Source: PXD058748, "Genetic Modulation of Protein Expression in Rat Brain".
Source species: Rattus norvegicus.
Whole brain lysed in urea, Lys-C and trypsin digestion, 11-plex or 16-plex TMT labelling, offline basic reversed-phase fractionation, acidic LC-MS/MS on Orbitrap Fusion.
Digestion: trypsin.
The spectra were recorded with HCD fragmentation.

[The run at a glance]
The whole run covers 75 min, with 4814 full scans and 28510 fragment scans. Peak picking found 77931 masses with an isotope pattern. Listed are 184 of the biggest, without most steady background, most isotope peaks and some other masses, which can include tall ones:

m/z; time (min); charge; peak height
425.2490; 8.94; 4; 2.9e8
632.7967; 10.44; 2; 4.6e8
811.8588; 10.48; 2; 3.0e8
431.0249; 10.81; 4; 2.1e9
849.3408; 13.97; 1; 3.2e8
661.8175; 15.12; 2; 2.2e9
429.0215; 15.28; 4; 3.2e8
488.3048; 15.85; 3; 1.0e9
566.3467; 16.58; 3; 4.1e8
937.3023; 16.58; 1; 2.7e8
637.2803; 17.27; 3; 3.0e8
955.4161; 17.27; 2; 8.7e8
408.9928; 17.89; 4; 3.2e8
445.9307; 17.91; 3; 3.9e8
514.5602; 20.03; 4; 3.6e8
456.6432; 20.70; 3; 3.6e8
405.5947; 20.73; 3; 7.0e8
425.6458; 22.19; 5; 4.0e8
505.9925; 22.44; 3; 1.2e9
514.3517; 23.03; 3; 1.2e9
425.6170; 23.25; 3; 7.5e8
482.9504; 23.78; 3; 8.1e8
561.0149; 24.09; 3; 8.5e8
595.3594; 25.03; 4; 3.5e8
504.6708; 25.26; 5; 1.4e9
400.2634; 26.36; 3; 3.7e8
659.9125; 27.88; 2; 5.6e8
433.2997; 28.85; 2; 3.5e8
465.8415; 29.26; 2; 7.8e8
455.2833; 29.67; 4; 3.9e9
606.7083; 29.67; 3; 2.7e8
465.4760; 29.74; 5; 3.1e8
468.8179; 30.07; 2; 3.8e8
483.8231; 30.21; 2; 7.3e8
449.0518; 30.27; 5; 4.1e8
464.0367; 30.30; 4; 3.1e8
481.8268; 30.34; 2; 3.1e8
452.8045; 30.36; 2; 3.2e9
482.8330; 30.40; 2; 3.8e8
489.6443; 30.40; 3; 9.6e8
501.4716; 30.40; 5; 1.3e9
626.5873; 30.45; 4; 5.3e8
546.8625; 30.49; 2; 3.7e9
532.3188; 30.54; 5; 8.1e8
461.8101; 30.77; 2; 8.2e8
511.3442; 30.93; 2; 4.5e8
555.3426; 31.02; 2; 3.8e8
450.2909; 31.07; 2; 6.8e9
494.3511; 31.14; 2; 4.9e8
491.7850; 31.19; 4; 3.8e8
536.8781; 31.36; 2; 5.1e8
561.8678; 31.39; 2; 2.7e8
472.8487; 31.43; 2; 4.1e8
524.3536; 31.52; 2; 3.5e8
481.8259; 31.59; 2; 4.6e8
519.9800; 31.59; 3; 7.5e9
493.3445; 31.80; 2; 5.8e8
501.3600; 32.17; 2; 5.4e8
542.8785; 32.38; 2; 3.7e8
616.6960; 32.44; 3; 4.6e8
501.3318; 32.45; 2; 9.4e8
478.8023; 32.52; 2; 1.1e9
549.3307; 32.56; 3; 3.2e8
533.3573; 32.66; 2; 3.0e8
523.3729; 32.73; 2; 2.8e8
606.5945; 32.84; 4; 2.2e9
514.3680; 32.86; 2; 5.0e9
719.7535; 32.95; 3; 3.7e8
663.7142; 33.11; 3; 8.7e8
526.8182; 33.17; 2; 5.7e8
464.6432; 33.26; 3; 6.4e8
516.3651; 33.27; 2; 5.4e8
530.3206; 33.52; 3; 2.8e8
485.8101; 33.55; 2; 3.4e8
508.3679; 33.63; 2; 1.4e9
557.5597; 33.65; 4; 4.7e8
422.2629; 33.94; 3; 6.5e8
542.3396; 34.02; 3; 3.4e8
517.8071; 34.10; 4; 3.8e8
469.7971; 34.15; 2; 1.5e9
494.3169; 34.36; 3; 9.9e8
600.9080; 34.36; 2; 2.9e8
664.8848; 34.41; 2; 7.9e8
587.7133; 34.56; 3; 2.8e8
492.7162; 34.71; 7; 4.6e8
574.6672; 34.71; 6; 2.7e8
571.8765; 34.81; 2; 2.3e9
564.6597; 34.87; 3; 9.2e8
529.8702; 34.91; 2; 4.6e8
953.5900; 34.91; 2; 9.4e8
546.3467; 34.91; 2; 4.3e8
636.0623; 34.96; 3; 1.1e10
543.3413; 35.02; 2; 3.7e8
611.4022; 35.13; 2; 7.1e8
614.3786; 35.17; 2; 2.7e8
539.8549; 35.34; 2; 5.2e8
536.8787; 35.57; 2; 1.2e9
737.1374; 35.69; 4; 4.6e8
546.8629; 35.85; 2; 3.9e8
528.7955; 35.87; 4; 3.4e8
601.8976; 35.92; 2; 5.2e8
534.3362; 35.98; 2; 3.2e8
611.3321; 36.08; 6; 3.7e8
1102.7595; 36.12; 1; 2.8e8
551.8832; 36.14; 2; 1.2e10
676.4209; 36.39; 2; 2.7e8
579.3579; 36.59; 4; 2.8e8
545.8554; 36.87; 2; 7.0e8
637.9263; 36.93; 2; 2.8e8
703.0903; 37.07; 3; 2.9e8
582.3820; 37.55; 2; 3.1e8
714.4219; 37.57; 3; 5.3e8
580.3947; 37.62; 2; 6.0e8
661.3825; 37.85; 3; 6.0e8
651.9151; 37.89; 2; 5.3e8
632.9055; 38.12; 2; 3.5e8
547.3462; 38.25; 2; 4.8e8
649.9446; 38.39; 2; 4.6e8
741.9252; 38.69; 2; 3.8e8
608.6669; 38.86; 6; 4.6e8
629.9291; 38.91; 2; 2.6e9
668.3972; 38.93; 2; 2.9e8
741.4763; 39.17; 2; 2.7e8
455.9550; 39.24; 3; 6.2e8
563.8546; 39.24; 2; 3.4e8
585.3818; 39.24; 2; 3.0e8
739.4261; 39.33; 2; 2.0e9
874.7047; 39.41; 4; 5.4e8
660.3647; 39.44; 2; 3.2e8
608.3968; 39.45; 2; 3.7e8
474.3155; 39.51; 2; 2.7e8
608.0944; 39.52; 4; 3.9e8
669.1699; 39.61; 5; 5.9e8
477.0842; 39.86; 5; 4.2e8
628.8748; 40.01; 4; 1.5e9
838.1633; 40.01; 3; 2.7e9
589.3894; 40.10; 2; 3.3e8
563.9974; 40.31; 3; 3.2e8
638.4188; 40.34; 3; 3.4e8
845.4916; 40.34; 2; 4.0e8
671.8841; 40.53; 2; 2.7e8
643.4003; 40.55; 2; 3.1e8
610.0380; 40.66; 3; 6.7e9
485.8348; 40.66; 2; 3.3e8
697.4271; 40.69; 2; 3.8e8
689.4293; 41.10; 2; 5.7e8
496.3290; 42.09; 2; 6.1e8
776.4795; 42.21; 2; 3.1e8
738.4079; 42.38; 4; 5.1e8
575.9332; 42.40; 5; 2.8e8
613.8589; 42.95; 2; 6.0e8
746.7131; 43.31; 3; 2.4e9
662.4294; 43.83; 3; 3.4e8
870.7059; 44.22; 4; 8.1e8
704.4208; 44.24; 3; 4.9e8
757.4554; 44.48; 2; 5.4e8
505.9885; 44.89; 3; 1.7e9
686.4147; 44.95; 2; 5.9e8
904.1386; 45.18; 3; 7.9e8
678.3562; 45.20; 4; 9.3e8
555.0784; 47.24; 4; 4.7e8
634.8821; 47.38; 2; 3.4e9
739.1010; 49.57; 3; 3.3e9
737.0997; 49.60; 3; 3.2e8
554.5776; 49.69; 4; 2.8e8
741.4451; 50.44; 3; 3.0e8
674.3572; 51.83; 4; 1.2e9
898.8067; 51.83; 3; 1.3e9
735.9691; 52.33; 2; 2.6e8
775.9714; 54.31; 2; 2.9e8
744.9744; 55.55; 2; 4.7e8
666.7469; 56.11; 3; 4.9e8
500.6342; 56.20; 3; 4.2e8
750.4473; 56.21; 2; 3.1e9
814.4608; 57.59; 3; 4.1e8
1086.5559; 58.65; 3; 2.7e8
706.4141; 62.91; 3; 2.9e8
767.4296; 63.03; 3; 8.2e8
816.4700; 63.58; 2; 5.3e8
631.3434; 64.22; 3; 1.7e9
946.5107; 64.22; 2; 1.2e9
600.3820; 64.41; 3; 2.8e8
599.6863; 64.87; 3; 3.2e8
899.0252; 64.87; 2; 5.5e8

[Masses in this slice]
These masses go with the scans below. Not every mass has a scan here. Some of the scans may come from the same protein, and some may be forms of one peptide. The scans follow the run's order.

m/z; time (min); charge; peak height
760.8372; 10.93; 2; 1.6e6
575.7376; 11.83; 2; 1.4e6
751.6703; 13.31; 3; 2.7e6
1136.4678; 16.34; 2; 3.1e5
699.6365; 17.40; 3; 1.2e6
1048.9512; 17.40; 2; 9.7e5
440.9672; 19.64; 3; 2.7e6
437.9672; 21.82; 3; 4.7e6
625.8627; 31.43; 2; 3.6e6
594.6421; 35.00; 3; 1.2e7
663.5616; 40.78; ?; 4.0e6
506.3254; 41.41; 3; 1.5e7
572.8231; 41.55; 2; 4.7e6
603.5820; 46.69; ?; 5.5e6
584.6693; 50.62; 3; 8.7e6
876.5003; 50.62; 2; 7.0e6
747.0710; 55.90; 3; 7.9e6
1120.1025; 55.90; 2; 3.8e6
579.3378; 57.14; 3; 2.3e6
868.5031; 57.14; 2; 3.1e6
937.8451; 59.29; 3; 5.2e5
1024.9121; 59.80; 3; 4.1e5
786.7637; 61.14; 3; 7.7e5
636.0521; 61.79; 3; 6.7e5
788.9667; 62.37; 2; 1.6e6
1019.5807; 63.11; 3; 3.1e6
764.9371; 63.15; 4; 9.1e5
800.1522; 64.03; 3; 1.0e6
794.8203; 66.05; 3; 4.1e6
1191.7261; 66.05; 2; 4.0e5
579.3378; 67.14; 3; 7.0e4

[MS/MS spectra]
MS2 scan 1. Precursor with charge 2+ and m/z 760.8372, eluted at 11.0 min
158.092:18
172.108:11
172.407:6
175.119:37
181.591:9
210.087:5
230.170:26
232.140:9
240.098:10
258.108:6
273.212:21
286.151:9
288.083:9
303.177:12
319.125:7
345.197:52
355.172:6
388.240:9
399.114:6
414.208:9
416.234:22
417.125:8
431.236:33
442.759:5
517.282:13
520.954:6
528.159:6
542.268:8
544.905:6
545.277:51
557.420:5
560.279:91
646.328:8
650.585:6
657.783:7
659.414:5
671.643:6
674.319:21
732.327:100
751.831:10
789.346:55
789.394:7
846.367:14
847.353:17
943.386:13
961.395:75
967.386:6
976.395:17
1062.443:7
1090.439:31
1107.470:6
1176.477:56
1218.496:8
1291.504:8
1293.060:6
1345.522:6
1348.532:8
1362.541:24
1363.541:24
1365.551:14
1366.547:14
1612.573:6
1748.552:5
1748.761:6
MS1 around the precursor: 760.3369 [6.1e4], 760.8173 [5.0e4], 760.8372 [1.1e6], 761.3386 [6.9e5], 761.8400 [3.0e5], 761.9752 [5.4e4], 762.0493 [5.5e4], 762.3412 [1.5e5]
Leading candidate: (+229.16)-DAEEDGDEQAGR
Match confidence: 0.99
Source protein: RNA helicase (Dhx38, D4A321)
Peaks accounted for: 175.119 y1, 232.140 y2, 303.177 y3, 431.236 y4, 560.279 y5, 732.327 y7, 847.353 y8, 976.395 y9, 1176.477 y11, 345.197 b1, 416.234 b2, 545.277 b3, 674.319 b4, 789.346 b5, 846.367 b6, 961.395 b7, 1090.439 b8, 1218.496 b9, 158.092 y1-NH3, 286.151 y3-NH3, 414.208 y4-NH3, 542.268 y5-H2O, 943.386 b7-H2O, 388.240 a2, 517.282 a3, 646.328 a4, 1062.443 a8, 751.831 parent-H2O^2, 240.098 internal EQ-H2O, 258.108 internal EQ, 288.083 internal DGD, 417.125 internal EDGD, 230.170 whole tag

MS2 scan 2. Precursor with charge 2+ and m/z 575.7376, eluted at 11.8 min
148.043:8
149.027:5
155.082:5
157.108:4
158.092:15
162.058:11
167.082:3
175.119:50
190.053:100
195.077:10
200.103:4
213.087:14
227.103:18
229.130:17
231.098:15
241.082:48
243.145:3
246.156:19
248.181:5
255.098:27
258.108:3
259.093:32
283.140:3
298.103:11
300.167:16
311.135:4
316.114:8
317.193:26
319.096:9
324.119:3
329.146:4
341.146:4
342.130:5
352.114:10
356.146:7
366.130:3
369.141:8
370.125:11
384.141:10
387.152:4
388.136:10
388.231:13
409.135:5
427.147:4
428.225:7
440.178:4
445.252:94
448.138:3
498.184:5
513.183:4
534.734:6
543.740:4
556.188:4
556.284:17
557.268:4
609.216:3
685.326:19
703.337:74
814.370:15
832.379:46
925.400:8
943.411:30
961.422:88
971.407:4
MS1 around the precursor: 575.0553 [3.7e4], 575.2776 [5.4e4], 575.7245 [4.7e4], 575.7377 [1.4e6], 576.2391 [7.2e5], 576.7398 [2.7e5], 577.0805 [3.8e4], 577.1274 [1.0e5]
Leading candidate: (+42.01)-M(+15.99)EEEEGAAAR
Match confidence: 0.99
Source protein: Mitogen-activated protein kinase kinase kinase 10 (Map3k10, D3ZG83)
Peaks accounted for: 175.119 y1, 246.156 y2, 317.193 y3, 388.231 y4, 445.252 y5, 703.337 y7, 832.379 y8, 961.422 y9, 190.053 b1, 319.096 b2, 448.138 b3, 157.108 y1-H2O, 158.092 y1-NH3, 229.130 y2-NH3, 300.167 y3-NH3, 428.225 y5-NH3, 556.284 y6-H2O, 557.268 y6-NH3, 685.326 y7-H2O, 814.370 y8-H2O, 943.411 y9-H2O, 255.098 b2-CH4SO, 384.141 b3-CH4SO, 513.183 b4-CH4SO, 162.058 a1, 543.740 parent-CH4SO^2, 200.103 internal GAA, 231.098 internal EE-CO, 241.082 internal EE-H2O, 258.108 internal EGA, 259.093 internal EE, 298.103 internal EEG-H2O, 316.114 internal EEG, 329.146 internal EGAA, 370.125 internal EEE-H2O, 387.152 internal EEGA, 388.136 internal EEE

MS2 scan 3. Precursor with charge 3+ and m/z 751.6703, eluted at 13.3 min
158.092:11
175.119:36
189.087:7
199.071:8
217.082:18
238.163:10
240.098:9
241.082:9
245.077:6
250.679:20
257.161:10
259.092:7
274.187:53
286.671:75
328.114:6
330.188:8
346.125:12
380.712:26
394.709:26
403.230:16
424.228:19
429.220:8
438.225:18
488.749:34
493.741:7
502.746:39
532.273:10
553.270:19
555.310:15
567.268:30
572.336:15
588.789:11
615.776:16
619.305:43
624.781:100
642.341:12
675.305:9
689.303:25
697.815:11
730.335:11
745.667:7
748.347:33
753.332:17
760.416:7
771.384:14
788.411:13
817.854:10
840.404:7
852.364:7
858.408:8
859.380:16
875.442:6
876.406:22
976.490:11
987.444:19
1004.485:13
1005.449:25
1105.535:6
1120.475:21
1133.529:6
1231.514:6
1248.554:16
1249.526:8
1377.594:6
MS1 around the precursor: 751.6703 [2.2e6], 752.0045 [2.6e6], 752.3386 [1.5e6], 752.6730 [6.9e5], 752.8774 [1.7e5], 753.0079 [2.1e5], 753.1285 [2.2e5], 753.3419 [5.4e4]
Leading candidate: (+229.16)-RADSESEEDEQESEEVR
Match confidence: 0.99
Source protein: Similar to human chromosome 9 open reading frame 78 (C3h9orf78, D3ZKZ0)
Peaks accounted for: 175.119 y1, 274.187 y2, 403.230 y3, 532.273 y4, 619.305 y5, 748.347 y6, 876.406 y7, 1005.449 y8, 1120.475 y9, 1249.526 y10, 572.336 b3, 286.671 b3^2, 330.188 b4^2, 788.411 b5, 394.709 b5^2, 875.442 b6, 438.225 b6^2, 1004.485 b7, 502.746 b7^2, 1133.529 b8, 567.268 b8^2, 1248.554 b9, 624.781 b9^2, 1377.594 b10, 689.303 b10^2, 753.332 b11^2, 817.854 b12^2, 158.092 y1-NH3, 257.161 y2-NH3, 730.335 y6-H2O, 859.380 y7-NH3, 555.310 b3-NH3, 642.341 b4-NH3, 771.384 b5-NH3, 858.408 b6-NH3, 429.220 b6-H2O^2, 493.741 b7-H2O^2, 615.776 b9-H2O^2, 852.364 b13-H2O^2, 760.416 a5, 976.490 a7, 1105.535 a8, 745.667 parent-H2O^3, 189.087 internal SE-CO, 199.071 internal SE-H2O, 217.082 internal SE, 241.082 internal EE-H2O, 245.077 internal ED, 259.092 internal EE, 328.114 internal ESE-H2O, 346.125 internal ESE

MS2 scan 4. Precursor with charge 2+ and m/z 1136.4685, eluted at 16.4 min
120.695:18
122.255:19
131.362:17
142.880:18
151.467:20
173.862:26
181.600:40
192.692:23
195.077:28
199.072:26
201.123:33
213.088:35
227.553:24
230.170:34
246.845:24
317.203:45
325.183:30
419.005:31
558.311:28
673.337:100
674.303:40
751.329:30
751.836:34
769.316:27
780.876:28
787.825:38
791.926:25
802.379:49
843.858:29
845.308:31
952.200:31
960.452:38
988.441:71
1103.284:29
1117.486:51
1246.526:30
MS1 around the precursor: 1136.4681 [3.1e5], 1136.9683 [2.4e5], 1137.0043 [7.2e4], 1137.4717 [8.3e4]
Leading candidate: (+229.16)-SGPSDEGEEEM(+15.99)EDGTVTNGS
Match confidence: 0.90
Source protein: Small nuclear ribonucleoprotein polypeptide A' (Snrpa1, A0A8I6AMZ5)
Peaks accounted for: 317.203 b1, 558.311 b4, 673.337 b5, 802.379 b6, 988.441 b8, 1117.486 b9, 1246.526 b10, 960.452 a8, 230.170 whole tag

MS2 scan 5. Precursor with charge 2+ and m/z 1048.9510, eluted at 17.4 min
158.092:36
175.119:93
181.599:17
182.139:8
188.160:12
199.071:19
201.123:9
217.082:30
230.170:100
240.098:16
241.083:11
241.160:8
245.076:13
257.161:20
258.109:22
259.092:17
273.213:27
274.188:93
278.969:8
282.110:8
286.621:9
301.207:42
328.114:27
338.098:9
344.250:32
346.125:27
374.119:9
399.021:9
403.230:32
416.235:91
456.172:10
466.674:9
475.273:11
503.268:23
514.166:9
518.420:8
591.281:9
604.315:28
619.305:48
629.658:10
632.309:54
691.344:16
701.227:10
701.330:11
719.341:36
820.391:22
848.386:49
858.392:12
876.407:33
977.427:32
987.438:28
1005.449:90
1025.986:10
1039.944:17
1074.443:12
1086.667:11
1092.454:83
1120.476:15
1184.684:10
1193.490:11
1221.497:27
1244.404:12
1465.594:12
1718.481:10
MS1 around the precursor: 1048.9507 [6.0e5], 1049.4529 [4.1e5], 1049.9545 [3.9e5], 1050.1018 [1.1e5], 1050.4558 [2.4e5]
Compared with scan 3, this peptide measures about 156.10 Da lighter. The peaks in common include scan 3's y1, y2, y3, y5, y7, y8 and y9. Moved by the same mass: scan 3's b3 to 416.235 (b2 here), b5 to 632.309 (b4 here), b6 to 719.341 (b5 here), b7 to 848.386 (b6 here), b8 to 977.427 (b7 here).
Leading candidate: (+229.16)-ADSESEEDEQESEEVR
Match confidence: 0.99
Source protein: Similar to human chromosome 9 open reading frame 78 (C3h9orf78, D3ZKZ0)
Peaks accounted for: 175.119 y1, 274.188 y2, 403.230 y3, 619.305 y5, 876.407 y7, 1005.449 y8, 1120.476 y9, 1465.594 y12, 301.207 b1, 416.235 b2, 503.268 b3, 632.309 b4, 719.341 b5, 848.386 b6, 977.427 b7, 1092.454 b8, 1221.497 b9, 158.092 y1-NH3, 257.161 y2-NH3, 858.392 y7-H2O, 987.438 y8-H2O, 701.330 b5-H2O, 1074.443 b8-H2O, 273.213 a1, 475.273 a3, 604.315 a4, 691.344 a5, 820.391 a6, 1039.944 parent-H2O^2, 199.071 internal SE-H2O, 217.082 internal SE, 240.098 internal EQ-H2O, 241.083 internal EE-H2O, 245.076 internal ED, 258.109 internal EQ, 259.092 internal EE, 328.114 internal ESE-H2O, 346.125 internal ESE, 374.119 internal EED, 230.170 whole tag

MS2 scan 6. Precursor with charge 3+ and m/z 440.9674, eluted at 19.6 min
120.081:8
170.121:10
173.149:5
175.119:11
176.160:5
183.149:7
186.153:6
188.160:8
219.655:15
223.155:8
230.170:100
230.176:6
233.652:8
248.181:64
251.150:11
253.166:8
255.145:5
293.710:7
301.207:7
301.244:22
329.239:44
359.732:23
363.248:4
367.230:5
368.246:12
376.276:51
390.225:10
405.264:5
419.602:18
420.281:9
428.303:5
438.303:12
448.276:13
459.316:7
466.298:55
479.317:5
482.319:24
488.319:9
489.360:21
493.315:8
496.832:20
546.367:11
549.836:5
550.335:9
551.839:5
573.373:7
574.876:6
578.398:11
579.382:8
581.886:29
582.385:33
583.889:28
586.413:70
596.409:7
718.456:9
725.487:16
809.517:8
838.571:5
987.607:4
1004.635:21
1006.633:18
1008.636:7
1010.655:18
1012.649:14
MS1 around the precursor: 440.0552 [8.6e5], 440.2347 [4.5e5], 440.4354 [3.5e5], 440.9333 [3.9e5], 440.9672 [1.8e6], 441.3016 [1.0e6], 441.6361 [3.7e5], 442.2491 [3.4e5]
Leading candidate: (+229.16)-VHLRPLK(+229.16)
Match confidence: 0.99
Source protein: AFG3 like matrix AAA peptidase subunit 2 (Afg3l2, F1LN92)
Peaks accounted for: 376.276 y1, 489.360 y2, 586.413 y3, 293.710 y3^2, 428.303 y5^2, 496.832 y6^2, 329.239 b1, 466.298 b2, 233.652 b2^2, 579.382 b3, 368.246 b4^2, 725.487 y4-NH3, 363.248 y4-NH3^2, 838.571 y5-NH3, 488.319 y6-NH3^2, 718.456 b4-NH3, 359.732 b4-NH3^2, 301.244 a1, 438.303 a2, 230.170 whole tag

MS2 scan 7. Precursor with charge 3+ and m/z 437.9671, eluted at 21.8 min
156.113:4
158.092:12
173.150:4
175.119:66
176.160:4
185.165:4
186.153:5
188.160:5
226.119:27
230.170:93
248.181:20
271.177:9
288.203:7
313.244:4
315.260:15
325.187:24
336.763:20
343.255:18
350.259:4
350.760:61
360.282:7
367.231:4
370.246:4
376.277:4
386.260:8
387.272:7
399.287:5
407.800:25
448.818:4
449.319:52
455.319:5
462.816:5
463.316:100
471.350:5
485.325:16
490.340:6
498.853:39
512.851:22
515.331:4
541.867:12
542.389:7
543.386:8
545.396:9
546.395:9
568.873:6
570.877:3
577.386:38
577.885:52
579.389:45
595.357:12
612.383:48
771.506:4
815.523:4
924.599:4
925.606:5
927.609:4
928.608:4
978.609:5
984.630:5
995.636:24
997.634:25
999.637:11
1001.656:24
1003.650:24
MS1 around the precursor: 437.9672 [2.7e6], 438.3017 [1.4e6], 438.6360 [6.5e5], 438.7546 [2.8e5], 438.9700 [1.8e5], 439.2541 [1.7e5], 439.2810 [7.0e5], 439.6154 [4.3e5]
Leading candidate: (+229.16)-LK(+229.16)PQVIR
Match confidence: 0.99
Source protein: Inactive rhomboid protein 1 (Rhbdf1, Q499S9)
Peaks accounted for: 175.119 y1, 288.203 y2, 387.272 y3, 515.331 y4, 612.383 y5, 485.325 y6^2, 343.255 b1, 350.760 b2^2, 399.287 b3^2, 463.316 b4^2, 512.851 b5^2, 158.092 y1-NH3, 271.177 y2-NH3, 370.246 y3-NH3, 595.357 y5-NH3, 315.260 a1, 325.187 internal PQV, 230.170 whole tag

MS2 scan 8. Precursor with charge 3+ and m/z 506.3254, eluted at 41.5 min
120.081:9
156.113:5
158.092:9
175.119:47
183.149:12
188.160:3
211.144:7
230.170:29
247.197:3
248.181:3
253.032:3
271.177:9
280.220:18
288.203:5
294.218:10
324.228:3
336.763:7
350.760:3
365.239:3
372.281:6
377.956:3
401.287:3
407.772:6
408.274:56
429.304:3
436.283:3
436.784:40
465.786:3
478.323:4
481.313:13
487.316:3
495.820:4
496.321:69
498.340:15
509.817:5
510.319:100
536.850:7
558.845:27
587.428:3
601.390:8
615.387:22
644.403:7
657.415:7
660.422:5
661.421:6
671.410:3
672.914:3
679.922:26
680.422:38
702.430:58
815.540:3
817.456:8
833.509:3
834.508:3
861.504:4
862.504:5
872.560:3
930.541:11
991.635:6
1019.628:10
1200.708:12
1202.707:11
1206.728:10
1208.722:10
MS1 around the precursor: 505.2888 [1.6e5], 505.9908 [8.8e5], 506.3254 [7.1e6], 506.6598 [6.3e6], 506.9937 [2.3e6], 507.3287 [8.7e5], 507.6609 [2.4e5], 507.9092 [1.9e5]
Leading candidate: (+229.16)-K(+229.16)LDGFPLLR
Match confidence: 0.99
Source protein: Small nuclear ribonucleoprotein polypeptide A' (Snrpa1, A0A8I6AMZ5)
Peaks accounted for: 175.119 y1, 288.203 y2, 401.287 y3, 498.340 y4, 702.430 y6, 817.456 y7, 930.541 y8, 587.428 b1, 294.218 b1^2, 350.760 b2^2, 815.540 b3, 408.274 b3^2, 872.560 b4, 436.784 b4^2, 1019.628 b5, 510.319 b5^2, 558.845 b6^2, 615.387 b7^2, 158.092 y1-NH3, 271.177 y2-NH3, 481.313 y4-NH3, 991.635 a5, 183.149 internal PL-CO, 211.144 internal PL, 324.228 internal PLL, 120.081 imm. F, 230.170 whole tag

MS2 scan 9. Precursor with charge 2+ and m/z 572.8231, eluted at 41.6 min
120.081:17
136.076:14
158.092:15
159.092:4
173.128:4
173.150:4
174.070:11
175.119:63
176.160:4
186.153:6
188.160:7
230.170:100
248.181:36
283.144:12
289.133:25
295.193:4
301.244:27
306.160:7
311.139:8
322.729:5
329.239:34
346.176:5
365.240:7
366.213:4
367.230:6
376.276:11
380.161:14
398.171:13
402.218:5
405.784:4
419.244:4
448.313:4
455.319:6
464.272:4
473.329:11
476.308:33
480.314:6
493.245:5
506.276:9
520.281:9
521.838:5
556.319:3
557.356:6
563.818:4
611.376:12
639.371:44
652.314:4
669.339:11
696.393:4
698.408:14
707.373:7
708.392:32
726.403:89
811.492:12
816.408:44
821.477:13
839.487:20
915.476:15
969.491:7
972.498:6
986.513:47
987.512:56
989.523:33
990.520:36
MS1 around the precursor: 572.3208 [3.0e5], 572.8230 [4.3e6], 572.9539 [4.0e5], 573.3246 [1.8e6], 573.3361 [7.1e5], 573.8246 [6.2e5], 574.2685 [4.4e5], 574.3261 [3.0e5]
Leading candidate: (+229.16)-VFYSIMR
Match confidence: 0.99
Source protein: Epoxide hydrolase 1 (Ephx1, P07687)
Peaks accounted for: 175.119 y1, 306.160 y2, 419.244 y3, 506.276 y4, 669.339 y5, 816.408 y6, 329.239 b1, 476.308 b2, 639.371 b3, 726.403 b4, 839.487 b5, 158.092 y1-NH3, 289.133 y2-NH3, 402.218 y3-NH3, 652.314 y5-NH3, 708.392 b4-H2O, 821.477 b5-H2O, 301.244 a1, 448.313 a2, 611.376 a3, 698.408 a4, 811.492 a5, 563.818 parent-H2O^2, 283.144 internal FY-CO, 311.139 internal FY, 380.161 internal FYS-H2O, 398.171 internal FYS, 120.081 imm. F, 136.076 imm. Y, 230.170 whole tag

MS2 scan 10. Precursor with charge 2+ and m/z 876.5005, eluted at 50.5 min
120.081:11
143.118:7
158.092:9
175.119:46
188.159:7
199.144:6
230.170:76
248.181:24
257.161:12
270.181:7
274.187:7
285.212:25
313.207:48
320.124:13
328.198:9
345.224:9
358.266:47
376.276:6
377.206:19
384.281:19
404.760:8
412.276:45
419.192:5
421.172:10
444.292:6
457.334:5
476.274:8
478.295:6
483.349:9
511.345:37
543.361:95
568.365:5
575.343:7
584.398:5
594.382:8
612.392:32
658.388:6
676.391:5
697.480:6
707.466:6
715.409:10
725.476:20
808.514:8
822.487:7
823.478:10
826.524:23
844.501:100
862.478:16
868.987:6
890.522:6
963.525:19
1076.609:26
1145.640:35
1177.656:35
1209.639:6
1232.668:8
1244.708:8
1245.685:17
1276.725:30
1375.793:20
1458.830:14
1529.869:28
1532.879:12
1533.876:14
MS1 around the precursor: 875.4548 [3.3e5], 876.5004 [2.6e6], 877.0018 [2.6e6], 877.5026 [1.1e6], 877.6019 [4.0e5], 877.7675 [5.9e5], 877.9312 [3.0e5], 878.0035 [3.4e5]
Leading candidate: (+229.16)-M(+15.99)VVTLTFGDVVAVR
Match confidence: 0.99
Source protein: Fatty acid-binding protein, brain (Fabp7, P55051)
Peaks accounted for: 175.119 y1, 274.187 y2, 345.224 y3, 444.292 y4, 543.361 y5, 658.388 y6, 715.409 y7, 862.478 y8, 963.525 y9, 1076.609 y10, 1177.656 y11, 1276.725 y12, 1375.793 y13, 377.206 b1, 476.274 b2, 575.343 b3, 676.391 b4, 890.522 b6, 1209.639 b9, 158.092 y1-NH3, 257.161 y2-NH3, 328.198 y3-NH3, 412.276 b2-CH4SO, 511.345 b3-CH4SO, 612.392 b4-CH4SO, 725.476 b5-CH4SO, 826.524 b6-CH4SO, 1145.640 b9-CH4SO, 1244.708 b10-CH4SO, 844.501 parent-CH4SO^2, 270.181 internal VVA, 320.124 internal FGD, 419.192 internal FGDV, 421.172 internal TFGD, 120.081 imm. F, 230.170 whole tag

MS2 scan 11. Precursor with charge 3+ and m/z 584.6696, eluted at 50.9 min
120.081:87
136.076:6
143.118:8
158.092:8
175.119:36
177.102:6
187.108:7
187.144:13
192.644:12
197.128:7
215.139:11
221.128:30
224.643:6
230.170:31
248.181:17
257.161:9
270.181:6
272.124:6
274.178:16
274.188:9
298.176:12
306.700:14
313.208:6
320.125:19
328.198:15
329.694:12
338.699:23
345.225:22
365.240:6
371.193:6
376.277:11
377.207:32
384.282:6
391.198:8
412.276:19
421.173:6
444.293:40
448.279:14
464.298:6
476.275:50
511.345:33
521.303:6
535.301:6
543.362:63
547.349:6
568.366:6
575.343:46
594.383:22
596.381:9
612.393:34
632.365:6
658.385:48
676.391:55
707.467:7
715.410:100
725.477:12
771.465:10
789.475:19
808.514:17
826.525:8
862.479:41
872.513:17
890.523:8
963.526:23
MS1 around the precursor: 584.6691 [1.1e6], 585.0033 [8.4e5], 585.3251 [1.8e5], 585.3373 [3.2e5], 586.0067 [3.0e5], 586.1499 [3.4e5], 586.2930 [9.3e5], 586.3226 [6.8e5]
Same neutral mass as scan 10, at another charge and at about the same time. Shared peaks include scan 10's y2, y3, y4, y5, y6, y7, y8 and y9.
Leading candidate: (+229.16)-M(+15.99)VVTLTFGDVVAVR
Match confidence: 0.99
Source protein: Fatty acid-binding protein, brain (Fabp7, P55051)
Peaks accounted for: 175.119 y1, 274.188 y2, 345.225 y3, 444.293 y4, 543.362 y5, 658.385 y6, 329.694 y6^2, 715.410 y7, 862.479 y8, 963.526 y9, 377.207 b1, 476.275 b2, 575.343 b3, 676.391 b4, 789.475 b5, 890.523 b6, 158.092 y1-NH3, 257.161 y2-NH3, 328.198 y3-NH3, 412.276 b2-CH4SO, 511.345 b3-CH4SO, 612.393 b4-CH4SO, 725.477 b5-CH4SO, 771.465 b5-H2O, 826.525 b6-CH4SO, 872.513 b6-H2O, 448.279 a2, 547.349 a3, 187.144 internal TL-CO, 197.128 internal TL-H2O, 215.139 internal TL, 270.181 internal VVA, 272.124 internal GDV, 320.125 internal FGD, 371.193 internal GDVV, 421.173 internal TFGD, 120.081 imm. F, 230.170 whole tag

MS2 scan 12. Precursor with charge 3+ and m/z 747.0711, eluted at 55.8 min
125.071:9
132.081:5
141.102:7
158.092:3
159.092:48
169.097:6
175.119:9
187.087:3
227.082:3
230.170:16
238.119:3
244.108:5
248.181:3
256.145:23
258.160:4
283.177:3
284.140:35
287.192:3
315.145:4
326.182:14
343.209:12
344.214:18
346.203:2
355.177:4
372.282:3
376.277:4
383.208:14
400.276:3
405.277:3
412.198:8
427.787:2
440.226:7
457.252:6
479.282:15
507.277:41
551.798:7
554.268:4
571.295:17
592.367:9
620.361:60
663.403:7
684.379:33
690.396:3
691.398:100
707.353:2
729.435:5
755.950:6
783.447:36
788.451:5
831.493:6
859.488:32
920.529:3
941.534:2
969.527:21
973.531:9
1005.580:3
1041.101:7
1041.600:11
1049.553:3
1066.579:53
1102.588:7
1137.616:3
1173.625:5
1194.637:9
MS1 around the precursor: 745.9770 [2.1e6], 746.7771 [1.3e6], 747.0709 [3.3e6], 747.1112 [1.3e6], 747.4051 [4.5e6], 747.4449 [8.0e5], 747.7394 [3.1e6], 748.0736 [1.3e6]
Leading candidate: (+229.16)-NYLAPAWGAPWVINNPAR
Match confidence: 0.99
Source protein: BTB/POZ domain-containing protein 17 (Btbd17, A6HKJ0)
Peaks accounted for: 175.119 y1, 343.209 y3, 457.252 y4, 571.295 y5, 684.379 y6, 783.447 y7, 969.527 y8, 1066.579 y9, 1137.616 y10, 1194.637 y11, 344.214 b1, 507.277 b2, 620.361 b3, 691.398 b4, 788.451 b5, 859.488 b6, 1102.588 b8, 1173.625 b9, 158.092 y1-NH3, 326.182 y3-NH3, 440.226 y4-NH3, 554.268 y5-NH3, 1049.553 y9-NH3, 479.282 a2, 592.367 a3, 663.403 a4, 831.493 a6, 141.102 internal AP-CO, 169.097 internal AP, 244.108 internal WG, 256.145 internal PW-CO, 284.140 internal PW, 315.145 internal AWG, 355.177 internal PAW, 383.208 internal PWV, 412.198 internal PAWG, 159.092 imm. W, 230.170 whole tag

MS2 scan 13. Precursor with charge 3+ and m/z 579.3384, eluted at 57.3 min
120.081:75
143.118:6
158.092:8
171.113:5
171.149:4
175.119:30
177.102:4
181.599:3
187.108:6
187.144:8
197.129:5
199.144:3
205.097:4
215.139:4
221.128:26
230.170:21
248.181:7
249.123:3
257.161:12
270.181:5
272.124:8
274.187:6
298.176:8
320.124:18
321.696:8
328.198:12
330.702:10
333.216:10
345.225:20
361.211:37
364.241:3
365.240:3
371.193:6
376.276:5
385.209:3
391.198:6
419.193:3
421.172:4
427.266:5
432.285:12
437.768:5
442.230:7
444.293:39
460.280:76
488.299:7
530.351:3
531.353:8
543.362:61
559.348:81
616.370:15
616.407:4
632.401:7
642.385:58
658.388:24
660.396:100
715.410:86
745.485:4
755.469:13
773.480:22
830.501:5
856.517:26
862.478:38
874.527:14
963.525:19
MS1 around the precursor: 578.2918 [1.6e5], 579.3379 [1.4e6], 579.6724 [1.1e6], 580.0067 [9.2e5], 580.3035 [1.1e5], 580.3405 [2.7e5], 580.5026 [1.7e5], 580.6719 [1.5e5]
Against scan 10, the neutral mass is about 15.99 Da lighter. The peaks in common include that scan's y2, y3, y4, y5, y6, y7, y8 and y9. Shifted by that mass: that scan's b1 to 361.211, b2 to 460.280, b3 to 559.348, b4 to 660.396, b6 to 874.527.
Leading candidate: (+229.16)-MVVTLTFGDVVAVR
Match confidence: 0.99
Source protein: Fatty acid-binding protein, brain (Fabp7, P55051)
Peaks accounted for: 175.119 y1, 274.187 y2, 345.225 y3, 444.293 y4, 543.362 y5, 658.388 y6, 715.410 y7, 862.478 y8, 963.525 y9, 361.211 b1, 460.280 b2, 559.348 b3, 660.396 b4, 773.480 b5, 874.527 b6, 158.092 y1-NH3, 257.161 y2-NH3, 328.198 y3-NH3, 427.266 y4-NH3, 642.385 b4-H2O, 755.469 b5-H2O, 856.517 b6-H2O, 333.216 a1, 432.285 a2, 531.353 a3, 632.401 a4, 745.485 a5, 143.118 internal VA-CO, 171.113 internal VA, 171.149 internal VV-CO, 177.102 internal FG-CO, 187.144 internal TL-CO, 197.129 internal TL-H2O, 199.144 internal VV, 205.097 internal FG, 215.139 internal TL, 221.128 internal TF-CO, 249.123 internal TF, 270.181 internal VVA, 272.124 internal GDV, 320.124 internal FGD, 371.193 internal GDVV, 385.209 internal DVVA, 419.193 internal FGDV, 421.172 internal TFGD, 120.081 imm. F, 230.170 whole tag

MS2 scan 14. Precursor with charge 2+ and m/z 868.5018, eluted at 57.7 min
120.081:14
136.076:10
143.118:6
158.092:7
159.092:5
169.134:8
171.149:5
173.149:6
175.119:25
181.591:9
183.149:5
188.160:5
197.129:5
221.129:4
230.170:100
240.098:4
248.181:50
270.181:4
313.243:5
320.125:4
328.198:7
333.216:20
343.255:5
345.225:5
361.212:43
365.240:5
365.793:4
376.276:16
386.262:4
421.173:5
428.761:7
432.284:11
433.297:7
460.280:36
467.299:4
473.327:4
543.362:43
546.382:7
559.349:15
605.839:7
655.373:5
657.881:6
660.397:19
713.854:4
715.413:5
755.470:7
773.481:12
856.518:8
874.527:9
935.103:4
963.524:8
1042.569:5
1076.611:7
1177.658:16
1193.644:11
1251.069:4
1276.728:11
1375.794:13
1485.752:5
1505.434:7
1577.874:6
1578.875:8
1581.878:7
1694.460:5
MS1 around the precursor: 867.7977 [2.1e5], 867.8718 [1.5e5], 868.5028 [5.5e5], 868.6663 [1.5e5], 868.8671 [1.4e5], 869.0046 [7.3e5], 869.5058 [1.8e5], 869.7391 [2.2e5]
Same neutral mass as scan 13, at another charge and at about the same time. Shared peaks include that scan's b4, b5, b6, y1, y3, y5, y7 and y9.
Leading candidate: (+229.16)-MVVTLTFGDVVAVR
Match confidence: 0.99
Source protein: Fatty acid-binding protein, brain (Fabp7, P55051)
Peaks accounted for: 175.119 y1, 345.225 y3, 543.362 y5, 715.413 y7, 963.524 y9, 1076.611 y10, 1177.658 y11, 1276.728 y12, 1375.794 y13, 361.212 b1, 460.280 b2, 559.349 b3, 660.397 b4, 773.481 b5, 874.527 b6, 1193.644 b9, 158.092 y1-NH3, 328.198 y3-NH3, 755.470 b5-H2O, 856.518 b6-H2O, 333.216 a1, 432.284 a2, 270.181 internal VVA, 320.125 internal FGD, 421.173 internal TFGD, 120.081 imm. F, 230.170 whole tag

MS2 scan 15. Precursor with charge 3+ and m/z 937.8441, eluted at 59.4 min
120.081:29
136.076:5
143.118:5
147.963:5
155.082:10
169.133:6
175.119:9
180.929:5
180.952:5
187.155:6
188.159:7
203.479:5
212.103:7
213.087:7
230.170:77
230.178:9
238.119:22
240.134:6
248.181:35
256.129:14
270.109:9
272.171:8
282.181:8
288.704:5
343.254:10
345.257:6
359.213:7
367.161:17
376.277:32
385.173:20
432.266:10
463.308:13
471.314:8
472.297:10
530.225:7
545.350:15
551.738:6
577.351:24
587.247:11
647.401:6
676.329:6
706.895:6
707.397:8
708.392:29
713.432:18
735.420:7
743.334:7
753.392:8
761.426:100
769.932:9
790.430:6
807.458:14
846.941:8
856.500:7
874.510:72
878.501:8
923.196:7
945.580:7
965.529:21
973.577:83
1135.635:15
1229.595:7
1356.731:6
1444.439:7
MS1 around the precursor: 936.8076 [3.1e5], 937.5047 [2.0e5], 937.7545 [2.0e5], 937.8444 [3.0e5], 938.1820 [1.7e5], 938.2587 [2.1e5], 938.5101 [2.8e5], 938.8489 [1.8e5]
Leading candidate: (+229.16)-TTLTDLVPGTEYGVGISAVMNSK(+229.16)
Match confidence: 0.99
Source protein: Tenascin-R (Tnr, Q05546)
Peaks accounted for: 376.277 y1, 463.308 y2, 577.351 y3, 708.392 y4, 807.458 y5, 878.501 y6, 965.529 y7, 1135.635 y9, 432.266 b2, 545.350 b3, 761.426 b5, 874.510 b6, 973.577 b7, 790.430 y5-NH3, 856.500 b6-H2O, 945.580 a7, 155.082 internal PG, 238.119 internal PGT-H2O, 256.129 internal PGT, 385.173 internal PGTE, 136.076 imm. Y, 230.170 whole tag

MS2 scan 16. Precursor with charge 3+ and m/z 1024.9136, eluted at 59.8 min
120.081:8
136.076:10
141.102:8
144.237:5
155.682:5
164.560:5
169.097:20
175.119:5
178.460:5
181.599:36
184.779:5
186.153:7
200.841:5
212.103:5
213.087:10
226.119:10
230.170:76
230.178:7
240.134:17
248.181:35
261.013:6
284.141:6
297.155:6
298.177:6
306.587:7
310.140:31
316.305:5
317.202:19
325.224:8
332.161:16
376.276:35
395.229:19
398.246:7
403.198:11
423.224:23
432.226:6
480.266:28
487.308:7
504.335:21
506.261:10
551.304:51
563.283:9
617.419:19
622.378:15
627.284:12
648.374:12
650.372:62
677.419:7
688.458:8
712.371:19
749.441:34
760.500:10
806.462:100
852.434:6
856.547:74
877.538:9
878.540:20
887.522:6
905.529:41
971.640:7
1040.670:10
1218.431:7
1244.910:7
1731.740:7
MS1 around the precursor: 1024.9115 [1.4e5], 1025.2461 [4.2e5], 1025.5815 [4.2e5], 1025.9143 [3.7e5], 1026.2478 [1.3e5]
Leading candidate: (+229.16)-SYAVVGVPPDIM(+15.99)GIGPAYAIPAALQK(+229.16)
Match confidence: 0.99
Source protein: 3-ketoacyl-CoA thiolase A, peroxisomal (Acaa1a, P21775) (or a close relative)
Peaks accounted for: 376.276 y1, 504.335 y2, 617.419 y3, 688.458 y4, 856.547 y6, 1040.670 y8, 317.202 b1, 480.266 b2, 551.304 b3, 650.372 b4, 749.441 b5, 806.462 b6, 905.529 b7, 487.308 y2-NH3, 887.522 b7-H2O, 622.378 a4, 877.538 a7, 141.102 internal PA-CO, 169.097 internal PA, 213.087 internal PD, 226.119 internal GPA, 240.134 internal PAA, 310.140 internal PPD, 332.161 internal PAY, 403.198 internal PAYA, 423.224 internal PPDI, 627.284 internal PPDIM(+15.99)G, 136.076 imm. Y, 230.170 whole tag

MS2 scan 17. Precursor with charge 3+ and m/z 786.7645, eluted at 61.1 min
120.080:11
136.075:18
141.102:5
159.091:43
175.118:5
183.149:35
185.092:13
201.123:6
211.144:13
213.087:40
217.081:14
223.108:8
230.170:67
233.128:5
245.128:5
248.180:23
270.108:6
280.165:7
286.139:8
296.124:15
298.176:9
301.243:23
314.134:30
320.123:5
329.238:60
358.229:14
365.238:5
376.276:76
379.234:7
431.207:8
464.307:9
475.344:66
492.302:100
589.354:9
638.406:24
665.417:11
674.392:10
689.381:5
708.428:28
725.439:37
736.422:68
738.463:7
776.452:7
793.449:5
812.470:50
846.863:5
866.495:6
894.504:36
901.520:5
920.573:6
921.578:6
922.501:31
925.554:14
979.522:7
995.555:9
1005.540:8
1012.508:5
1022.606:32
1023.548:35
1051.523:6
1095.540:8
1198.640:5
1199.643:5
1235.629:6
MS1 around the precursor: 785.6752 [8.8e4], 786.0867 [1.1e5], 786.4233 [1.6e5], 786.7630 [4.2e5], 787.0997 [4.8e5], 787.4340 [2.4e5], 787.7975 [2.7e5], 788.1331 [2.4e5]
Leading candidate: (+229.16)-VYPFWTPDTPLSSYVK(+229.16)
Match confidence: 0.99
Source protein: Tetratricopeptide repeat protein 38 (Ttc38, D4ACL2)
Peaks accounted for: 376.276 y1, 475.344 y2, 638.406 y3, 725.439 y4, 812.470 y5, 925.554 y6, 1022.606 y7, 329.238 b1, 492.302 b2, 589.354 b3, 736.422 b4, 922.501 b5, 1023.548 b6, 1235.629 b8, 1005.540 b6-H2O, 301.243 a1, 464.307 a2, 708.428 a4, 894.504 a5, 995.555 a6, 183.149 internal PL-CO, 185.092 internal PD-CO, 201.123 internal LS, 211.144 internal PL, 213.087 internal PD, 217.081 internal DT, 245.128 internal PF, 280.165 internal PLS-H2O, 296.124 internal TPD-H2O, 298.176 internal PLS, 314.134 internal TPD, 431.207 internal PFW, 120.080 imm. F, 136.075 imm. Y, 159.091 imm. W, 230.170 whole tag

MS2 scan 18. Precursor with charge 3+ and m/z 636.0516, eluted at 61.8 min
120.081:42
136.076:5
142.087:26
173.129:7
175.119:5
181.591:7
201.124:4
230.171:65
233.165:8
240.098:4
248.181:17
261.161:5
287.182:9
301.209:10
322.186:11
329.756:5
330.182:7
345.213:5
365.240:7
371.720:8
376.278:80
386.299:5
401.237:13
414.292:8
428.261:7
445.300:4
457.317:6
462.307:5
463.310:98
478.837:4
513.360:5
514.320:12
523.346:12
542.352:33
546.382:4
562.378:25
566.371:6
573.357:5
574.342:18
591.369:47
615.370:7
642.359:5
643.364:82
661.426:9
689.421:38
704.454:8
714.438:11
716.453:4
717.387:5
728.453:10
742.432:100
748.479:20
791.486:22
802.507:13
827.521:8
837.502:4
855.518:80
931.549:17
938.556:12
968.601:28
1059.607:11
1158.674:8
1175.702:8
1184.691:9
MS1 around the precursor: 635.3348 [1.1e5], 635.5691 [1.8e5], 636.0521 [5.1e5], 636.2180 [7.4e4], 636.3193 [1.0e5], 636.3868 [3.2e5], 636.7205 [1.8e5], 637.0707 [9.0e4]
Leading candidate: (+229.16)-GNLEVLLFSIQSK(+229.16)
Match confidence: 0.99
Source protein: Spectrin, beta, non-erythrocytic 4 (Sptbn4, A0A0G2K677)
Peaks accounted for: 376.278 y1, 463.310 y2, 591.369 y3, 704.454 y4, 791.486 y5, 938.556 y6, 401.237 b2, 514.320 b3, 643.364 b4, 742.432 b5, 855.518 b6, 968.601 b7, 445.300 y2-H2O, 573.357 y3-H2O, 574.342 y3-NH3, 287.182 y3-H2O^2, 837.502 b6-H2O, 1184.691 b9-H2O, 615.370 a4, 714.438 a5, 827.521 a6, 173.129 internal SI-CO, 201.124 internal SI, 233.165 internal LF-CO, 261.161 internal LF, 120.081 imm. F, 230.171 whole tag

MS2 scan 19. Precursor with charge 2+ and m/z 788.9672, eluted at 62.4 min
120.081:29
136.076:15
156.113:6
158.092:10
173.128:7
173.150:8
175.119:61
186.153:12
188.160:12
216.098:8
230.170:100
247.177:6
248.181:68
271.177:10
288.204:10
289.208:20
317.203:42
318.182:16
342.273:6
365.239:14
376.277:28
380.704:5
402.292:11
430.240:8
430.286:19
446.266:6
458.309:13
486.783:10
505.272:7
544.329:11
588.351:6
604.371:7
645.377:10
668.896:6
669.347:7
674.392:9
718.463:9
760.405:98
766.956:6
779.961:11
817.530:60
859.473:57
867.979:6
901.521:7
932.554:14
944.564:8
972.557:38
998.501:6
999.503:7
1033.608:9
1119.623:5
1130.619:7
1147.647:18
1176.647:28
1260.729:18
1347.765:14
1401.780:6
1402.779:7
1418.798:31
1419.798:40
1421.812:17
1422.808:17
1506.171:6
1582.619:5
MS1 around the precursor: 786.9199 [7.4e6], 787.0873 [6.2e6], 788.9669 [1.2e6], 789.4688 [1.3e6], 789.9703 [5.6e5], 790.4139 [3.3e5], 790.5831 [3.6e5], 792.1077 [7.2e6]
Leading candidate: (+229.16)-SLNTDVLFGLLR
Match confidence: 0.99
Source protein: RNA helicase (Dhx38, D4A321)
Peaks accounted for: 175.119 y1, 288.204 y2, 458.309 y4, 718.463 y6, 817.530 y7, 932.554 y8, 1033.608 y9, 1147.647 y10, 1260.729 y11, 317.203 b1, 430.286 b2, 544.329 b3, 645.377 b4, 760.405 b5, 859.473 b6, 972.557 b7, 1119.623 b8, 1176.647 b9, 158.092 y1-NH3, 271.177 y2-NH3, 588.351 y5-NH3, 1130.619 y10-NH3, 289.208 a1, 402.292 a2, 944.564 a7, 779.961 parent-H2O^2, 216.098 internal NT, 318.182 internal LFG, 120.081 imm. F, 230.170 whole tag

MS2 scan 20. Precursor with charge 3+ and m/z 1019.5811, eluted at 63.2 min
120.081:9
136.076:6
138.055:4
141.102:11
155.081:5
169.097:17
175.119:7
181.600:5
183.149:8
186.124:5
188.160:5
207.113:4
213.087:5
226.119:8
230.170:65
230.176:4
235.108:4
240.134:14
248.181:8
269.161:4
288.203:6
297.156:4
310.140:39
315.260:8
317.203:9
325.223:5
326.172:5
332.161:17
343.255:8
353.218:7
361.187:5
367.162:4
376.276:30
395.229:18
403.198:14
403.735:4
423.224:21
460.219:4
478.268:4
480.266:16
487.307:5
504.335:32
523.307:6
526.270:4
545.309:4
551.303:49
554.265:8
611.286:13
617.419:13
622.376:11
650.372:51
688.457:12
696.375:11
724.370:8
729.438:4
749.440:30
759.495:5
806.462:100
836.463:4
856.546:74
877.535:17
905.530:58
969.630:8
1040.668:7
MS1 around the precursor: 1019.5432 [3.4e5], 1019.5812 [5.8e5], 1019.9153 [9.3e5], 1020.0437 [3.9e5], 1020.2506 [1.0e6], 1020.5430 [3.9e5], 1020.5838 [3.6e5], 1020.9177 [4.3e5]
Relative to scan 16, this peptide measures about 16.00 Da lighter. Recurring here: that scan's b6, b7, y1, y2, y3, y4, y6 and y8.
Leading candidate: (+229.16)-SYAVVGVPPDIMGIGPAYAIPAALQK(+229.16)
Match confidence: 0.99
Source protein: 3-ketoacyl-CoA thiolase A, peroxisomal (Acaa1a, P21775) (or a close relative)
Peaks accounted for: 376.276 y1, 504.335 y2, 617.419 y3, 688.457 y4, 759.495 y5, 856.546 y6, 969.630 y7, 1040.668 y8, 317.203 b1, 480.266 b2, 551.303 b3, 650.372 b4, 749.440 b5, 806.462 b6, 905.530 b7, 487.307 y2-NH3, 523.307 a3, 622.376 a4, 877.535 a7, 141.102 internal PA-CO, 155.081 internal GP, 169.097 internal PA, 207.113 internal YA-CO, 213.087 internal PD, 226.119 internal GPA, 235.108 internal YA, 240.134 internal PAA, 310.140 internal PPD, 326.172 internal PDI, 332.161 internal PAY, 353.218 internal VGVP, 403.198 internal PAYA, 423.224 internal PPDI, 554.265 internal PPDIM, 611.286 internal PPDIMG, 136.076 imm. Y, 230.170 whole tag

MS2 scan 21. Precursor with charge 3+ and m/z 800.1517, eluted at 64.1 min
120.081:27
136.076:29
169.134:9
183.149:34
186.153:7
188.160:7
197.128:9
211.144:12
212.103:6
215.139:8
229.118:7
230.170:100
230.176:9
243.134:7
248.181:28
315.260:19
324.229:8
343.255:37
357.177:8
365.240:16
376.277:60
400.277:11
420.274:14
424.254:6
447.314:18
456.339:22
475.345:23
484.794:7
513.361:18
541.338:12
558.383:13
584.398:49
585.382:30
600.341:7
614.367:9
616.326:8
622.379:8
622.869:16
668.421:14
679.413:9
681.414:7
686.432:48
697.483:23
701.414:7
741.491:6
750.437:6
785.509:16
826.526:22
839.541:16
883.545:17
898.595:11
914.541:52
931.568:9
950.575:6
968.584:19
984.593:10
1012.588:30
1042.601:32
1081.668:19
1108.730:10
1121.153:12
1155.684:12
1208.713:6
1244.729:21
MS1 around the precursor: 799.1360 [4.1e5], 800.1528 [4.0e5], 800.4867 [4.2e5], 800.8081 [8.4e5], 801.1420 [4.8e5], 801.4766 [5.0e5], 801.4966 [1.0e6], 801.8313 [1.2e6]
Leading candidate: (+229.16)-GLLALEGELTPILVQM(+15.99)VK(+229.16)
Match confidence: 0.98
Source protein: Inositol hexakisphosphate and diphosphoinositol-pentakisphosphate kinase (Ppip5k2, A0ABK0LQY2)
Peaks accounted for: 376.277 y1, 475.345 y2, 622.379 y3, 750.437 y4, 400.277 b2, 513.361 b3, 584.398 b4, 697.483 b5, 826.526 b6, 883.545 b7, 1012.588 b8, 558.383 y3-CH4SO, 785.509 y5-CH4SO, 898.595 y6-CH4SO, 1108.730 y8-CH4SO, 1208.713 b10-H2O, 984.593 a8, 324.229 internal PIL, 230.170 whole tag

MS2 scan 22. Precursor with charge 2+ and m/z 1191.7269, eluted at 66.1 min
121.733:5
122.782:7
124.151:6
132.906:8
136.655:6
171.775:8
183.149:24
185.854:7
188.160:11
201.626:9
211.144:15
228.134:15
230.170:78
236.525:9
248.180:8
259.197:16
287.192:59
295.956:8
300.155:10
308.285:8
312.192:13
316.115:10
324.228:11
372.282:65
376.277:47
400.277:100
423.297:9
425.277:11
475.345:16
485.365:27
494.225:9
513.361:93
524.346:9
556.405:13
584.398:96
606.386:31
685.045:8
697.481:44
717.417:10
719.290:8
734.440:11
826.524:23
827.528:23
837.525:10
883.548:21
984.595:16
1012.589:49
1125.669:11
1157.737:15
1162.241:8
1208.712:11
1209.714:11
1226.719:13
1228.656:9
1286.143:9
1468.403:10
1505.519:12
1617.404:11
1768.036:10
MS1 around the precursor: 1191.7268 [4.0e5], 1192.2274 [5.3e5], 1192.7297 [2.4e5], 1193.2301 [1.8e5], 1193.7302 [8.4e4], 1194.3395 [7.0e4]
Against scan 21, this peptide measures about 15.99 Da lighter. Recurring here: that scan's b3, b4, b5, b6, b7, b8, y1 and y2. Shifted by that mass: scan 21's y3 to 606.386, y4 to 734.440.
Leading candidate: (+229.16)-GLLALEGELTPILVQMVK(+229.16)
Match confidence: 0.99
Source protein: Inositol hexakisphosphate and diphosphoinositol-pentakisphosphate kinase (Ppip5k2, A0ABK0LQY2)
Peaks accounted for: 376.277 y1, 475.345 y2, 606.386 y3, 734.440 y4, 287.192 b1, 400.277 b2, 513.361 b3, 584.398 b4, 697.481 b5, 826.524 b6, 883.548 b7, 1012.589 b8, 1125.669 b9, 1226.719 b10, 717.417 y4-NH3, 1208.712 b10-H2O, 259.197 a1, 372.282 a2, 485.365 a3, 556.405 a4, 984.595 a8, 183.149 internal PI-CO, 211.144 internal PI, 228.134 internal VQ, 300.155 internal LEG, 312.192 internal LTP, 316.115 internal EGE, 324.228 internal PIL, 423.297 internal PILV, 425.277 internal LTPI, 230.170 whole tag, 827.528 b6 13C, 1209.714 b10-H2O 13C

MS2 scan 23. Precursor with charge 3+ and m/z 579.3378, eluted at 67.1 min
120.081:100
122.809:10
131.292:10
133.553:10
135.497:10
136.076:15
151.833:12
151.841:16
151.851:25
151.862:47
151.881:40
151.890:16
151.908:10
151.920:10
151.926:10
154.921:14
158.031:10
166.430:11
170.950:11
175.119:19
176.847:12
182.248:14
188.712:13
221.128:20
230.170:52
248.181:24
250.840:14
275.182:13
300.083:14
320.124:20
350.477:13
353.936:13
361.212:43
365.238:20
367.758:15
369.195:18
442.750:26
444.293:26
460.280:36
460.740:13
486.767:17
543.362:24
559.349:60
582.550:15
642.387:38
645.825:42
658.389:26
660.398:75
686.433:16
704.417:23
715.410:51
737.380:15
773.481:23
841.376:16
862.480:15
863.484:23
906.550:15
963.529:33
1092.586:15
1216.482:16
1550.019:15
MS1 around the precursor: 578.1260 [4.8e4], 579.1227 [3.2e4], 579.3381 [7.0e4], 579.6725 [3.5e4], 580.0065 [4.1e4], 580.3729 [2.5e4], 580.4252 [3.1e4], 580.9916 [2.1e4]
The same precursor as scan 13, but 10 min later. Shared peaks include that scan's b5, y1, y4, y5, y6, y7, y8 and y9.
Leading candidate: (+229.16)-MVVTLTFGDVVAVR
Match confidence: 0.99
Source protein: Fatty acid-binding protein, brain (Fabp7, P55051)
Peaks accounted for: 175.119 y1, 444.293 y4, 543.362 y5, 658.389 y6, 715.410 y7, 862.480 y8, 963.529 y9, 361.212 b1, 460.280 b2, 559.349 b3, 660.398 b4, 773.481 b5, 642.387 b4-H2O, 320.124 internal FGD, 120.081 imm. F, 230.170 whole tag

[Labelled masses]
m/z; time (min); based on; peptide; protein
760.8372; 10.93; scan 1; (+229.16)-DAEEDGDEQAGR; Dhx38
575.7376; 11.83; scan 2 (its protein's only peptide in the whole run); (+42.01)-M(+15.99)EEEEGAAAR; Map3k10 (rests on one peptide)
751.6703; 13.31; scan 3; (+229.16)-RADSESEEDEQESEEVR; C3h9orf78
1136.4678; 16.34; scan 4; (+229.16)-SGPSDEGEEEM(+15.99)EDGTVTNGS; Snrpa1
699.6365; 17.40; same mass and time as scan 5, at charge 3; (+229.16)-ADSESEEDEQESEEVR; C3h9orf78
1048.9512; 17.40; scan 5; (+229.16)-ADSESEEDEQESEEVR; C3h9orf78
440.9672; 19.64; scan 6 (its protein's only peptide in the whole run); (+229.16)-VHLRPLK(+229.16); Afg3l2 (rests on one peptide)
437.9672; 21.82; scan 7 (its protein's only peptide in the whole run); (+229.16)-LK(+229.16)PQVIR; Rhbdf1 (rests on one peptide)
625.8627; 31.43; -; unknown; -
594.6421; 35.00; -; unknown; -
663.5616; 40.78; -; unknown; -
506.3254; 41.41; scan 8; (+229.16)-K(+229.16)LDGFPLLR; Snrpa1
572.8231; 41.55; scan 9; (+229.16)-VFYSIMR; Ephx1
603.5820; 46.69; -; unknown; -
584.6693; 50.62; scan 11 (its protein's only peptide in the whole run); (+229.16)-M(+15.99)VVTLTFGDVVAVR; Fabp7 (rests on one peptide)
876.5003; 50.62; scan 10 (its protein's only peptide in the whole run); (+229.16)-M(+15.99)VVTLTFGDVVAVR; Fabp7 (rests on one peptide)
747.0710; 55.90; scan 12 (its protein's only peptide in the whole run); (+229.16)-NYLAPAWGAPWVINNPAR; Btbd17 (rests on one peptide)
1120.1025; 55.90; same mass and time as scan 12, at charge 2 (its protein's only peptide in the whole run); (+229.16)-NYLAPAWGAPWVINNPAR; Btbd17 (rests on one peptide)
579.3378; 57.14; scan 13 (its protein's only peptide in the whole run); (+229.16)-MVVTLTFGDVVAVR; Fabp7 (rests on one peptide)
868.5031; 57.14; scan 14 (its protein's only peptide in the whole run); (+229.16)-MVVTLTFGDVVAVR; Fabp7 (rests on one peptide)
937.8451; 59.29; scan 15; (+229.16)-TTLTDLVPGTEYGVGISAVMNSK(+229.16); Tnr
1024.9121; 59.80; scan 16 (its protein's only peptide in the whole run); (+229.16)-SYAVVGVPPDIM(+15.99)GIGPAYAIPAALQK(+229.16); Acaa1a (or a close relative) (rests on one peptide)
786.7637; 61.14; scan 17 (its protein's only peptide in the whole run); (+229.16)-VYPFWTPDTPLSSYVK(+229.16); Ttc38 (rests on one peptide)
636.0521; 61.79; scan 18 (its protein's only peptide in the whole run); (+229.16)-GNLEVLLFSIQSK(+229.16); Sptbn4 (rests on one peptide)
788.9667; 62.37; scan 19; (+229.16)-SLNTDVLFGLLR; Dhx38
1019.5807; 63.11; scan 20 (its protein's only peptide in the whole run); (+229.16)-SYAVVGVPPDIMGIGPAYAIPAALQK(+229.16); Acaa1a (or a close relative) (rests on one peptide)
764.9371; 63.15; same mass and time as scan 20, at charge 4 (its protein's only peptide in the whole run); (+229.16)-SYAVVGVPPDIMGIGPAYAIPAALQK(+229.16); Acaa1a (or a close relative) (rests on one peptide)
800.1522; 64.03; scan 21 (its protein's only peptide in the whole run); (+229.16)-GLLALEGELTPILVQM(+15.99)VK(+229.16); Ppip5k2 (rests on one peptide)
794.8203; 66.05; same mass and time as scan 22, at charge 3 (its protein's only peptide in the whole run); (+229.16)-GLLALEGELTPILVQMVK(+229.16); Ppip5k2 (rests on one peptide)
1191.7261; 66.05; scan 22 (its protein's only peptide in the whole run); (+229.16)-GLLALEGELTPILVQMVK(+229.16); Ppip5k2 (rests on one peptide)
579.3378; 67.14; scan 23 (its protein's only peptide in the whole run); (+229.16)-MVVTLTFGDVVAVR; Fabp7 (rests on one peptide)

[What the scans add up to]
- Scans 1 and 19: 2 peptides of RNA helicase (Dhx38, D4A321). These scans cover residues 91-102 and 659-670 of its 1228 residues.
- Scans 3 and 5: 2 peptides of Similar to human chromosome 9 open reading frame 78 (C3h9orf78, D3ZKZ0). These scans cover residues 12-28 of its 316 residues.
- Scans 4 and 8: 2 peptides of Small nuclear ribonucleoprotein polypeptide A' (Snrpa1, A0A8I6AMZ5). These scans cover residues 60-68 and 240-259 of its 259 residues.